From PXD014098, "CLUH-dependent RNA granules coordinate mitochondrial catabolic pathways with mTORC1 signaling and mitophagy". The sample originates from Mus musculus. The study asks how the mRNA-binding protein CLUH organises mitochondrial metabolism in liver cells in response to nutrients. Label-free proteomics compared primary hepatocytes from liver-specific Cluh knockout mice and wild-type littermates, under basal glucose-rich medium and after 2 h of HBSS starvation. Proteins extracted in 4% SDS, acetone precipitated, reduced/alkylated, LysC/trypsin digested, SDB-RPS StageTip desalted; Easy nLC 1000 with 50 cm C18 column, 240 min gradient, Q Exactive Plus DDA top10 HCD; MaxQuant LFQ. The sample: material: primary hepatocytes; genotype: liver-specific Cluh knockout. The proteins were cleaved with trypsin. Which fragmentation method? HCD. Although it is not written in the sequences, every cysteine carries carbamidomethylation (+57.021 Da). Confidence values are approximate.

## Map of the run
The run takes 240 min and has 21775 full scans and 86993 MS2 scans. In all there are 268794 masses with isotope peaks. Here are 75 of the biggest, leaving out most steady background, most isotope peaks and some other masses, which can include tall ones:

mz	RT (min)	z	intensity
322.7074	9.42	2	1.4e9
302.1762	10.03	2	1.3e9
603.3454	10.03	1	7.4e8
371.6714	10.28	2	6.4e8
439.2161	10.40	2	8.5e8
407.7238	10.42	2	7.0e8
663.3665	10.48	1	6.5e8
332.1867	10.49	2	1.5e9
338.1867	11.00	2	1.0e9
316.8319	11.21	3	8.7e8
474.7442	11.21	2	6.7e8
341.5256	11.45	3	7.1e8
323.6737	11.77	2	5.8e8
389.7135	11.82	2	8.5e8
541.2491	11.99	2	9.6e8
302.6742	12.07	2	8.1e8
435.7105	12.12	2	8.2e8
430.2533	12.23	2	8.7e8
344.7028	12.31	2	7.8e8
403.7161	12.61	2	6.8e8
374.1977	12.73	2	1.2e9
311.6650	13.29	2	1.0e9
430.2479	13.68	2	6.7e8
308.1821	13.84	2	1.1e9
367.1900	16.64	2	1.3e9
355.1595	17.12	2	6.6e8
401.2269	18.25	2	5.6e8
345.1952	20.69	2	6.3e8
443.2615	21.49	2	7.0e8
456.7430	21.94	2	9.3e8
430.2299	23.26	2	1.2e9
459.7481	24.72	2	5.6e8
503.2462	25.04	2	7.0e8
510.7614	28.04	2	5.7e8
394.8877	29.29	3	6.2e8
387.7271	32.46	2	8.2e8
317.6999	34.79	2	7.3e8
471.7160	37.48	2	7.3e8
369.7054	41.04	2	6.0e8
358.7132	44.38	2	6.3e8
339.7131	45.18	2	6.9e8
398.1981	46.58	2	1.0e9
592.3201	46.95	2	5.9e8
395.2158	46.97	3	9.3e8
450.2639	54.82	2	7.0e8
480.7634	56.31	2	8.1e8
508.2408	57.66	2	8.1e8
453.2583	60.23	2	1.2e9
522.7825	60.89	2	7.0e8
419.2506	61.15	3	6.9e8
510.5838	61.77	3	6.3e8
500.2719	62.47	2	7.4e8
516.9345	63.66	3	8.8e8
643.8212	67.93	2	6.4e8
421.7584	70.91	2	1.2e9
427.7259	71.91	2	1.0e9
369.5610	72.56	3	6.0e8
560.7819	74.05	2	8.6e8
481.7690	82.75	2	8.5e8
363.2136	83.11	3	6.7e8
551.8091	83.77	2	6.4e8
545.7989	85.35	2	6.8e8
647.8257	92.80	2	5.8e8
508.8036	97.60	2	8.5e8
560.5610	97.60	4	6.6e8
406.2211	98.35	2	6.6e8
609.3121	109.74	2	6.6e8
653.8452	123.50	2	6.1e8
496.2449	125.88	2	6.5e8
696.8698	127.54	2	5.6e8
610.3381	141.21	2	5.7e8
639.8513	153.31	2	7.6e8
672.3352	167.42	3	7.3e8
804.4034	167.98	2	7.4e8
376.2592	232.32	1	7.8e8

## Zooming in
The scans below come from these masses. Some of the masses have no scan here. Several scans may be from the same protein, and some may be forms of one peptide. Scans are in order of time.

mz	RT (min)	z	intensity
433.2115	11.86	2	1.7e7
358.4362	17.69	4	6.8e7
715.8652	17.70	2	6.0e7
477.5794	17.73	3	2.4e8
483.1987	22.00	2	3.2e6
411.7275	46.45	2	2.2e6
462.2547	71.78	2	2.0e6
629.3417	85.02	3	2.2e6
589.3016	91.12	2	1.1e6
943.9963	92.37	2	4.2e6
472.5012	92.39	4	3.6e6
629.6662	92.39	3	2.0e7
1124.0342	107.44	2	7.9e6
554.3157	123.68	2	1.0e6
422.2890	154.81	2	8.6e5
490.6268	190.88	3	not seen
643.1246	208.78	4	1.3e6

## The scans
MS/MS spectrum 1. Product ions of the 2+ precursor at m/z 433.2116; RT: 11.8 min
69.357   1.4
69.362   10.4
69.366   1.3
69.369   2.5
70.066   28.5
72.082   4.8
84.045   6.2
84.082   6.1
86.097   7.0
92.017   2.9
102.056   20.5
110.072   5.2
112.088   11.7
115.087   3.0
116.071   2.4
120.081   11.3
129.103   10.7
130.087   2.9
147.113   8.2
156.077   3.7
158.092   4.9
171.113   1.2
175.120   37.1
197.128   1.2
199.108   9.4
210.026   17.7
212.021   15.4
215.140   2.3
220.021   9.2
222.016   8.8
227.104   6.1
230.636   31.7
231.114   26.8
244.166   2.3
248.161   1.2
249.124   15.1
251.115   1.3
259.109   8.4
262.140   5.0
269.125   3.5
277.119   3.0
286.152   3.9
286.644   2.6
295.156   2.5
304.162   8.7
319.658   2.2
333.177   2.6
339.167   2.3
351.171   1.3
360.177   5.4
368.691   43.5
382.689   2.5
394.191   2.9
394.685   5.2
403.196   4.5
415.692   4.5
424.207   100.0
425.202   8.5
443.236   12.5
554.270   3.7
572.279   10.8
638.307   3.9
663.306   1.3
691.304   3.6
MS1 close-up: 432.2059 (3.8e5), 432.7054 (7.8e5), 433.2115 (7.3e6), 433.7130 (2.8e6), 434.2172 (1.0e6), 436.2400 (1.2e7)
Assigned peaks: no ion series assigned
Candidates, best first: unassigned

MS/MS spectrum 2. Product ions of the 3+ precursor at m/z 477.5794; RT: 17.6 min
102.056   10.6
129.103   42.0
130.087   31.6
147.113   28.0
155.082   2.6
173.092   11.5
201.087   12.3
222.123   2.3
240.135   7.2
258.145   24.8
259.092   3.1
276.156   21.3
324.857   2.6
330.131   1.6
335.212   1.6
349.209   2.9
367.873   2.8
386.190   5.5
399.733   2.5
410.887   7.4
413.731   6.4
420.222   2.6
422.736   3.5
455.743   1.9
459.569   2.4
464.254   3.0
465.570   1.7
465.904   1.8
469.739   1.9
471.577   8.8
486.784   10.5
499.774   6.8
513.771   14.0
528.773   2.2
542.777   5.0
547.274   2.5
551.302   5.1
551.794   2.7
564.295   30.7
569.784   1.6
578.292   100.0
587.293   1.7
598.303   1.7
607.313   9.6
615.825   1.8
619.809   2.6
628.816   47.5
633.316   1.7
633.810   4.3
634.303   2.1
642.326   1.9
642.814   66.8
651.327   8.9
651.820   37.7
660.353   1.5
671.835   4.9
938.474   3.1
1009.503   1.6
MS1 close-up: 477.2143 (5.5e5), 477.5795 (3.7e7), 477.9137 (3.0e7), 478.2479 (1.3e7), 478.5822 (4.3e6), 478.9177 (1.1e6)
Assigned peaks:
y1	147.113
y2	276.156
y5	547.274
y6	660.353
y8++	486.784
y9++	551.302
y9+++	367.873
y10++	615.825
y10+++	410.887
b2	201.087
b3	330.131
b6++	386.190
b9++	513.771
b10++	578.292
b11++	642.814
y1-H2O	129.103
y1-NH3	130.087
y2-H2O	258.145
y10-NH3++	607.313
y11-NH3++	671.835
b8-NH3	938.474
b8-NH3++	469.739
b9-NH3	1009.503
b10-NH3++	569.784
b11-H2O++	633.810
b11-NH3++	634.303
a2	173.092
p-H2O+++	471.577
internal EE	259.092
E immonium	102.056
Candidates, best first:
- AEEERRIAAEEK: high

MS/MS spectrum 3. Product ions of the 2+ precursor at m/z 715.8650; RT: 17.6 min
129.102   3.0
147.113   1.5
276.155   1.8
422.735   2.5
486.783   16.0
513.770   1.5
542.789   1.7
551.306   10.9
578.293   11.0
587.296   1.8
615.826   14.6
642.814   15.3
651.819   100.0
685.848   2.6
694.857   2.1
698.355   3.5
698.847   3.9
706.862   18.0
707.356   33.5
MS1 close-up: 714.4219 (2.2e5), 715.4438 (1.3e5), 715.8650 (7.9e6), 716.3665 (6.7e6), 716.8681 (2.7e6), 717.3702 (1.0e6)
The same neutral mass as scan 2, at another charge and at about the same time. Recurring here: that scan's b9++, b10++, b11++, y1, y2, y8++, y9++ and y10++.
Assigned peaks:
y1	147.113
y2	276.155
y8++	486.783
y9++	551.306
y10++	615.826
b9++	513.770
b10++	578.293
b11++	642.814
y1-H2O	129.102
y9-NH3++	542.789
p-H2O++	706.862
p-NH3++	707.356
Candidates, best first:
- AEEERRIAAEEK: high

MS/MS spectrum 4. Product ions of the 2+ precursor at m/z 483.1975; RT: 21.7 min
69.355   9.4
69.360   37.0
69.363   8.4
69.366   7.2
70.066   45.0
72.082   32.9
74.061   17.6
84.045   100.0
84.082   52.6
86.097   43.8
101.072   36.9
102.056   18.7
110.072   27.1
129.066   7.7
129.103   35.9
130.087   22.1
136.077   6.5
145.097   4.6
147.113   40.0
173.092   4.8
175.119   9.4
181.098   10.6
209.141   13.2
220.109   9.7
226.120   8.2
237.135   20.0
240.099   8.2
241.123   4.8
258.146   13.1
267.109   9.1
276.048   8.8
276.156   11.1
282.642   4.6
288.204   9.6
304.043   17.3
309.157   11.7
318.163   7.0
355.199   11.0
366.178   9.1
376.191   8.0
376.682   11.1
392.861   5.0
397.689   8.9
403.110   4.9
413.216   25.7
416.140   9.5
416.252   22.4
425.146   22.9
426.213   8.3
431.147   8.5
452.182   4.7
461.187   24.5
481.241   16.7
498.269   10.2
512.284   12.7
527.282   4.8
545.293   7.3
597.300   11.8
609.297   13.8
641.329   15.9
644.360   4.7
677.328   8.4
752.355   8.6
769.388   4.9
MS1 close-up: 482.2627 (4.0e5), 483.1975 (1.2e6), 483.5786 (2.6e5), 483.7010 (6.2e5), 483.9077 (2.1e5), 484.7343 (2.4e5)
Assigned peaks: no ion series assigned
Candidates, best first: none found

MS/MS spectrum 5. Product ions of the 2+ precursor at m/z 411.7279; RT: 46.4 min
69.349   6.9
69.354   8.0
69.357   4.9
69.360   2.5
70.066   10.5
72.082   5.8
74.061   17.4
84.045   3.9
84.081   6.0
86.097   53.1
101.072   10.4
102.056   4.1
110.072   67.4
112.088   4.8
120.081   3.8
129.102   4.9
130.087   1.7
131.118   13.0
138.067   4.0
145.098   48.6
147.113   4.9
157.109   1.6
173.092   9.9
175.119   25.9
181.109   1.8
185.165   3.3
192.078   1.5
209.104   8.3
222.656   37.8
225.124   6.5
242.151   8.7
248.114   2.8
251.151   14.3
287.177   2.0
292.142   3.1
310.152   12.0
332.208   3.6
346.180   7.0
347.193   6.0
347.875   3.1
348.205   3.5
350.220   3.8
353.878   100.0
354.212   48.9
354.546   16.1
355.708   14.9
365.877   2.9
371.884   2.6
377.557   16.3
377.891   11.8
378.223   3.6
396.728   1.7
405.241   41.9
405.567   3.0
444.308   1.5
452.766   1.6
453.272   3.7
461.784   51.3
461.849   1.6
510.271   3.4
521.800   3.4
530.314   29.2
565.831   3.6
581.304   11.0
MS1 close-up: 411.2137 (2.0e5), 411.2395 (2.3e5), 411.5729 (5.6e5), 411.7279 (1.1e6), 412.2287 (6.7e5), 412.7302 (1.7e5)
Assigned peaks:
y1	175.119
y4	510.271
y5	581.304
b2	242.151
y1-H2O	157.109
y6-H2O++	346.180
b2-NH3	225.124
T immonium	74.061
Q-NH3 immonium	84.045
L/I immonium	86.097
Q immonium	101.072
R-NH3 immonium	112.088
F immonium	120.081
Candidates, best first:
- LQATFSR: fairly high

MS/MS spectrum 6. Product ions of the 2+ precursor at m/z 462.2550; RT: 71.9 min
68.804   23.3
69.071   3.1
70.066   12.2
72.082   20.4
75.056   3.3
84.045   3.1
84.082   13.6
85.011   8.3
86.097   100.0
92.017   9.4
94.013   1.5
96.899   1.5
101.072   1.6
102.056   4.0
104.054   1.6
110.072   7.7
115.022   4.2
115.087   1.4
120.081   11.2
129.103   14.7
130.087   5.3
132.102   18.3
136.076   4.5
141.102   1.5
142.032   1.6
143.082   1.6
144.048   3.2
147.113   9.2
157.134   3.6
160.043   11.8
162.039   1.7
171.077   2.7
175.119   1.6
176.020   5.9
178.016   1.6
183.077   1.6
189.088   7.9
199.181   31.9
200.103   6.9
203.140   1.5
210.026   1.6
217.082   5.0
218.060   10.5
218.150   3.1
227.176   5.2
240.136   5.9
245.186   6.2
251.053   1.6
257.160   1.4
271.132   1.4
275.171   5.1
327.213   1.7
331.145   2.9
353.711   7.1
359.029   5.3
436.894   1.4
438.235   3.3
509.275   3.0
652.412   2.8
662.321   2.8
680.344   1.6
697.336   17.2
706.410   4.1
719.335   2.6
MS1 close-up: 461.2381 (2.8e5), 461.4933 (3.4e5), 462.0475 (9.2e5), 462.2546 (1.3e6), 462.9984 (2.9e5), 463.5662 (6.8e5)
Assigned peaks:
y1	147.113
y2	218.150
y3	275.171
y4	438.235
y5	509.275
y7	697.336
b2	227.176
y1-H2O	129.103
y1-NH3	130.087
y3-H2O	257.160
a2	199.181
K-NH3 immonium	84.082
L/I immonium	86.097
M immonium	104.054
Y immonium	136.076
Candidates, best first:
- IIGMAYGAK: fairly high

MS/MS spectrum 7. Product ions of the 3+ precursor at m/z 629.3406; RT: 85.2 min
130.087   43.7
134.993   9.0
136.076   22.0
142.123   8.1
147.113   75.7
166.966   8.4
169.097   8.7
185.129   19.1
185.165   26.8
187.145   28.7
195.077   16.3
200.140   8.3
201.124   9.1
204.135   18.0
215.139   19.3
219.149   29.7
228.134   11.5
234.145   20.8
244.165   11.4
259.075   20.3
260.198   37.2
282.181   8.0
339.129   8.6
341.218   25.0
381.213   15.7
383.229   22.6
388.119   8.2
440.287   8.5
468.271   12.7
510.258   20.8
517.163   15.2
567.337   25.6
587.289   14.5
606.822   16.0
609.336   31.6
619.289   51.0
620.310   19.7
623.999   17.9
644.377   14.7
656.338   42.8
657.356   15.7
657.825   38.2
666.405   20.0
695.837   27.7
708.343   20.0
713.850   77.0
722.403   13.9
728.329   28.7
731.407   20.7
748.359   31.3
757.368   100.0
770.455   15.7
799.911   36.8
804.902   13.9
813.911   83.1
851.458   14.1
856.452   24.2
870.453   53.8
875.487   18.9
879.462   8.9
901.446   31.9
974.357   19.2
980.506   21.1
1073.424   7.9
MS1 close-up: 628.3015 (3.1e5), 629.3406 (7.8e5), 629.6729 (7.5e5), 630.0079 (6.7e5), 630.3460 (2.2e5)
Assigned peaks:
y1	147.113
y2	260.198
y3++	187.145
b11++	656.338
b12++	713.850
b13++	757.368
b14++	813.911
b15++	870.453
y1-NH3	130.087
y12-NH3++	657.825
y14-H2O++	799.911
y15-H2O++	856.452
b13-H2O++	748.359
b14-H2O++	804.902
internal LA	185.129
internal SI	201.124
Candidates, best first:
- RIERELAEAQDDSILK: fairly high

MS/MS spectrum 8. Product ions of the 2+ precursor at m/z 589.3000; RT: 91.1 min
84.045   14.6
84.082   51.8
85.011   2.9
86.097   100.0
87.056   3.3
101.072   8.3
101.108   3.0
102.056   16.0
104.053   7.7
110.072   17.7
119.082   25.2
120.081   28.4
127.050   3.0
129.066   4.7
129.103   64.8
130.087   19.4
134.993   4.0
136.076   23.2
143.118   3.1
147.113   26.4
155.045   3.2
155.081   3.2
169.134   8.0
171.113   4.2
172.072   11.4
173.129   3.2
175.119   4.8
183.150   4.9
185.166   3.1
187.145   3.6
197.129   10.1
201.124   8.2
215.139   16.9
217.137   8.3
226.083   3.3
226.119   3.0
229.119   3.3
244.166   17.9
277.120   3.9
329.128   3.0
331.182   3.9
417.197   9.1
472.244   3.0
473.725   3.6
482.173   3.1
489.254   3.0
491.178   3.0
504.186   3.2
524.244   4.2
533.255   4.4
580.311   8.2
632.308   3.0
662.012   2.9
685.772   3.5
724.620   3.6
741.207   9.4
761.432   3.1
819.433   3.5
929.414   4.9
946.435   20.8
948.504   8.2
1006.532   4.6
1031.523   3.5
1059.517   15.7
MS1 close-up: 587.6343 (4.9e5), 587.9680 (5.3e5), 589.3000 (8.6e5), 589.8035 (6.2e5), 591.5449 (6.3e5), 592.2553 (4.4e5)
Assigned peaks: no ion series assigned
Candidates, best first: not identified

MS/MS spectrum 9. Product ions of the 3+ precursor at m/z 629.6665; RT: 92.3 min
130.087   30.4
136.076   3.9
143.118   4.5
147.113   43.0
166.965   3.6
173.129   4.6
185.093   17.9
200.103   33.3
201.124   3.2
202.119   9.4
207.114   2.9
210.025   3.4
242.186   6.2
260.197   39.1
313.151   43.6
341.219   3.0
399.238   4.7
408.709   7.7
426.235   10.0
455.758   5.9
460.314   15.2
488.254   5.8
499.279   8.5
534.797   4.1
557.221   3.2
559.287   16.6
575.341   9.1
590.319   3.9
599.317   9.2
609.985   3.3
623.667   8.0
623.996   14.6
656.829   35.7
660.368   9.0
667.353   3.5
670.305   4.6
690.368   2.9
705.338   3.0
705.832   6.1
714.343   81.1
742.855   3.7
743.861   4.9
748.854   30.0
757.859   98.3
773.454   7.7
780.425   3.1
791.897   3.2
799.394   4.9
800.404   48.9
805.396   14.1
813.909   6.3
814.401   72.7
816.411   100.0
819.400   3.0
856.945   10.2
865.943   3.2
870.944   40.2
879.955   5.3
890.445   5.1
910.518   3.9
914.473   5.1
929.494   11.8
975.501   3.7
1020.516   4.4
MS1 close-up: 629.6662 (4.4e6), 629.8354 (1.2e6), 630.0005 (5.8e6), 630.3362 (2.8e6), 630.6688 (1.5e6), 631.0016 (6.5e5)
Relative to scan 7, this peptide measures about 0.98 Da heavier. The peaks in common include scan 7's y1 and y2. Moved by the same mass, divided by the ion's charge: that scan's b11++ to 656.829, b12++ to 714.343, b13++ to 757.859, b14++ to 814.401, b15++ to 870.944.
Assigned peaks:
y1	147.113
y2	260.197
y4	460.314
y5	575.341
y6	690.368
y8	890.445
y15++	865.943
b3	399.238
b8++	499.279
b9++	534.797
b10++	599.317
b11++	656.829
b12++	714.343
b13++	757.859
b14++	814.401
b15++	870.944
y1-NH3	130.087
y2-H2O	242.186
y14-H2O++	800.404
y15-H2O++	856.945
b5-NH3	667.353
b12-H2O++	705.338
b12-NH3++	705.832
b13-H2O++	748.854
b14-H2O++	805.396
p-H2O+++	623.667
p-NH3+++	623.996
internal SI-CO	173.129
internal SI	201.124
Candidates, best first:
- RIERELAEAQ[Deamidated]DDSILK: high

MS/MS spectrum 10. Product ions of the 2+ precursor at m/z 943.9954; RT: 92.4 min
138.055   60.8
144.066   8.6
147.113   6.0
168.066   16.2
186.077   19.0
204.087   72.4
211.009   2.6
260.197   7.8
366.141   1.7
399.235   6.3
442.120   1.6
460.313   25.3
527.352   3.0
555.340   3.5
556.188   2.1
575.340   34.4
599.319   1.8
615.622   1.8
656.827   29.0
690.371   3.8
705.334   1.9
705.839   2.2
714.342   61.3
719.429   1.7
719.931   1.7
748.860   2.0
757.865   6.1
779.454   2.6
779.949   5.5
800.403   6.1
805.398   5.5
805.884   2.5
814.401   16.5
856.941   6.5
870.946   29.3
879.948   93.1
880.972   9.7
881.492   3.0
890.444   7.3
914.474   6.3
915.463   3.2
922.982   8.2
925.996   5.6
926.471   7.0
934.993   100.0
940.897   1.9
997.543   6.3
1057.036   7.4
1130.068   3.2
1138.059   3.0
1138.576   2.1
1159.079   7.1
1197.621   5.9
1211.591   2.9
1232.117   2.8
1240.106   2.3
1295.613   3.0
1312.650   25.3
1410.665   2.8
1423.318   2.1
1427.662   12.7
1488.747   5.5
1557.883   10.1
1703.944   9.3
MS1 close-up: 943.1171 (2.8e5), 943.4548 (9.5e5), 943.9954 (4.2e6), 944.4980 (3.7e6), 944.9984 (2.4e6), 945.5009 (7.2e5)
The same neutral mass as scan 9, in a different charge state and at about the same time. Shared peaks include scan 9's b14++, b15++, y1, y2, y4, y5, y6 and y8.
Assigned peaks:
y1	147.113
y2	260.197
y4	460.313
y5	575.340
y6	690.371
y8	890.444
y13	1488.747
b3	399.235
b4	555.340
b8	997.543
b10	1197.621
b10++	599.319
b11	1312.650
b11++	656.827
b12	1427.662
b12++	714.342
b13++	757.865
b14++	814.401
b15++	870.946
y14-H2O++	800.403
y15-H2O++	856.941
b6-H2O	779.454
b11-NH3	1295.613
b12-NH3	1410.665
b12-H2O++	705.334
b13-H2O++	748.860
b14-H2O++	805.398
b14-NH3++	805.884
p-H2O++	934.993
b12-H2O++ iso1	705.839
Candidates, best first:
- RIERELAEAQ[Deamidated]DDSILK: high

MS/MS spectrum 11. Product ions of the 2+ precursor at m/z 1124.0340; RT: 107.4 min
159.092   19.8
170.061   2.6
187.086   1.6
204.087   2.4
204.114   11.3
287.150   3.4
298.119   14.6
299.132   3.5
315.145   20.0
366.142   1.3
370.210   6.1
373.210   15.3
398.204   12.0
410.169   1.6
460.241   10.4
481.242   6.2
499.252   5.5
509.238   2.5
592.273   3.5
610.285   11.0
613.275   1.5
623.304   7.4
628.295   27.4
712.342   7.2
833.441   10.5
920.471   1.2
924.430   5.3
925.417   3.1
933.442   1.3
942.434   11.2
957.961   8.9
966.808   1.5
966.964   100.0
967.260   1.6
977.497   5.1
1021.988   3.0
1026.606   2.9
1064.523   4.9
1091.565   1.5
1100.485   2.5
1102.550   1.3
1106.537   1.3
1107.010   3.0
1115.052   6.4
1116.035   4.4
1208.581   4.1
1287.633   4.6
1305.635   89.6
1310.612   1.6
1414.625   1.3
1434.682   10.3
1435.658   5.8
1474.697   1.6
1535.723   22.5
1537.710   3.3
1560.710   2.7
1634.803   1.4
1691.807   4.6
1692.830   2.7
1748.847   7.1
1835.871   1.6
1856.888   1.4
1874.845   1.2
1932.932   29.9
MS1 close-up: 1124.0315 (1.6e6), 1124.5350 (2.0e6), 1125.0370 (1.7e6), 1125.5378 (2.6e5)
Assigned peaks: no ion series assigned
Candidates, best first: unknown

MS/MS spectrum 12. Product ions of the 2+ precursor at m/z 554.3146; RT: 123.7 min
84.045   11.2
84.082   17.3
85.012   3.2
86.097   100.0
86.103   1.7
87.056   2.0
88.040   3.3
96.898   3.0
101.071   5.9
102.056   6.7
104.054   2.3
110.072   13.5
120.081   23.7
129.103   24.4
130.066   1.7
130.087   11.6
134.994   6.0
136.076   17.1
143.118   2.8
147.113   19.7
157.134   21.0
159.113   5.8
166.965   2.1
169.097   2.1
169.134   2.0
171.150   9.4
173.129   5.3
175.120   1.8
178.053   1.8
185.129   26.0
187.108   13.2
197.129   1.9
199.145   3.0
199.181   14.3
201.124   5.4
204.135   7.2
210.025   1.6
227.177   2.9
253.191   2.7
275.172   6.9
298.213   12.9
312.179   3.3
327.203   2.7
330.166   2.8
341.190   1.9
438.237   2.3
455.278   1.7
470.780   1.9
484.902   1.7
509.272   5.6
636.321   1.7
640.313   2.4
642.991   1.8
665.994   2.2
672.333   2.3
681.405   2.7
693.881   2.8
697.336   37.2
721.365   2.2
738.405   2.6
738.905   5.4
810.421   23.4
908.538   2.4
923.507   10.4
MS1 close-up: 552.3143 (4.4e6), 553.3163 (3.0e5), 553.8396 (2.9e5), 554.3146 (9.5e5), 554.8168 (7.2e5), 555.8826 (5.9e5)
Compared with scan 6, the neutral mass is about 184.12 Da heavier. Shared peaks include that scan's y1, y3, y4, y5 and y7.
Assigned peaks:
y1	147.113
y3	275.172
y4	438.237
y5	509.272
y6	640.313
y7	697.336
y8	810.421
y9	923.507
b2	185.129
b3	298.213
y1-H2O	129.103
y1-NH3	130.087
y2-NH3	201.124
a2	157.134
internal LI-CO	199.181
internal LI	227.177
K-NH3 immonium	84.082
L/I immonium	86.097
M immonium	104.054
Y immonium	136.076
Candidates, best first:
- ALIIGMAYGAK: high

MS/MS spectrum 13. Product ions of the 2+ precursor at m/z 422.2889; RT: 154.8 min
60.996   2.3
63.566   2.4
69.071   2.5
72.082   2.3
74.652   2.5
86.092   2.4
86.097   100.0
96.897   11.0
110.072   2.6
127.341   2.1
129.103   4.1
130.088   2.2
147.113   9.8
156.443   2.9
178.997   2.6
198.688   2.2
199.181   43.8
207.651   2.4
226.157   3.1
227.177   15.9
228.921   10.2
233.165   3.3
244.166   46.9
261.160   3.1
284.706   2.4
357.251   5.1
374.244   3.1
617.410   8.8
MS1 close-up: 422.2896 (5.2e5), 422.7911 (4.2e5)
Assigned peaks: no ion series assigned
Candidates, best first: no peptide assigned

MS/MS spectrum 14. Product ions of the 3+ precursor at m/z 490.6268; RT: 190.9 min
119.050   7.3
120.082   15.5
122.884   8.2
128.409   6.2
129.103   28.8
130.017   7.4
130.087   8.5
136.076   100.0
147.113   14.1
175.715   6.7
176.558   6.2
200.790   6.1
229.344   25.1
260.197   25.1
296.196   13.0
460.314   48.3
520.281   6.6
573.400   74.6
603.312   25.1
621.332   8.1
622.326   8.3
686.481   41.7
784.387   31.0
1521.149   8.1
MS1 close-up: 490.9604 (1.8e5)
Assigned peaks:
y1	147.113
y2	260.197
y4	460.314
y5	573.400
y6	686.481
b4	520.281
b5	621.332
b6	784.387
y1-H2O	129.103
y1-NH3	130.087
b5-H2O	603.312
Y immonium	136.076
Candidates, best first:
- KLDYTYLISILK: high

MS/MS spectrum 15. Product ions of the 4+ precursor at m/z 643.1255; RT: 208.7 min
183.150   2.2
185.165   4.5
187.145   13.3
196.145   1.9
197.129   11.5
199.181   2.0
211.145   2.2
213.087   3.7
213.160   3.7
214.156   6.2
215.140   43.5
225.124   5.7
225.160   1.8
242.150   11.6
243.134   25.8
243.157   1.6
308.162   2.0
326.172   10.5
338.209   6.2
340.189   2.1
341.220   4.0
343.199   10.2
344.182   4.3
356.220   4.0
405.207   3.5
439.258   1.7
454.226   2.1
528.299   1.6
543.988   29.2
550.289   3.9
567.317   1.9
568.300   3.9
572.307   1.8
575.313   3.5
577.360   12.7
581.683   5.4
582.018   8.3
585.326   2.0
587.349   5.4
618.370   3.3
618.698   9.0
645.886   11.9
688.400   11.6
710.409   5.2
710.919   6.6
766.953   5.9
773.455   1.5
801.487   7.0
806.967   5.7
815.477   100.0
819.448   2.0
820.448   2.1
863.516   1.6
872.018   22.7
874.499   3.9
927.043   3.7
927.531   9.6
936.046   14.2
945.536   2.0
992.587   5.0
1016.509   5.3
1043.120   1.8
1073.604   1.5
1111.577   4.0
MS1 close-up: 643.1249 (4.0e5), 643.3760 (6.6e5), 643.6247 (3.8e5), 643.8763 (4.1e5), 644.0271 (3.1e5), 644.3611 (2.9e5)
Assigned peaks:
y10++	577.360
y11++	645.886
y12++	710.409
y13++	766.953
y14++	815.477
y14+++	543.988
y15++	872.018
y15+++	581.683
y16++	936.046
y17++	992.587
y18++	1043.120
b2	243.134
b3	356.220
y14-NH3++	806.967
y15-NH3++	863.516
y16-H2O++	927.043
y16-NH3++	927.531
b2-H2O	225.124
b3-H2O	338.209
b5-H2O	568.300
a2	215.140
internal LP-CO	183.150
internal LP	211.145
internal IQ-CO	214.156
internal IQ	242.150
internal LET-H2O	326.172
internal PLE	340.189
internal TIQ	343.199
internal LET	344.182
y15+++ iso1	582.018
Candidates, best first:
- EILETIQLPLEHPELLSLGLRR: high

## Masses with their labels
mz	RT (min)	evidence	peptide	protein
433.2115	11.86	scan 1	unassigned	-
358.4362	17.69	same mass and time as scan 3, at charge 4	AEEERRIAAEEK	Atp5me
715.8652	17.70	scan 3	AEEERRIAAEEK	Atp5me
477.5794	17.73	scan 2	AEEERRIAAEEK	Atp5me
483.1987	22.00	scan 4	unassigned	-
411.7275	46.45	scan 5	LQATFSR	Pex6
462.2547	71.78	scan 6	IIGMAYGAK	Atp5me
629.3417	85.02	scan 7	RIERELAEAQDDSILK	Atp5me
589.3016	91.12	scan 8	unassigned	-
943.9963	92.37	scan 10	RIERELAEAQ[Deamidated]DDSILK	Atp5me
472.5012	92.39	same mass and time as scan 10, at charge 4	RIERELAEAQ[Deamidated]DDSILK	Atp5me
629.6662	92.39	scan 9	RIERELAEAQ[Deamidated]DDSILK	Atp5me
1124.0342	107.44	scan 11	unassigned	-
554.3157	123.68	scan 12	ALIIGMAYGAK	Atp5me
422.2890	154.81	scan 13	unassigned	-
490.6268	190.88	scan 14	KLDYTYLISILK	Ptcd1
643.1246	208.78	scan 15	EILETIQLPLEHPELLSLGLRR	Pex6

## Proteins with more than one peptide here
- Scans 2, 3, 6, 7, 9, 10 and 12: 4 peptides of ATP synthase F(0) complex subunit e, mitochondrial (Atp5me, Q06185). These scans cover residues 18-28, 37-48 and 56-71 of its 71 residues.
- Scans 5 and 15: 2 peptides of Peroxisomal ATPase PEX6 (Pex6, Q99LC9). These scans cover residues 512-518 and 717-738 of its 981 residues.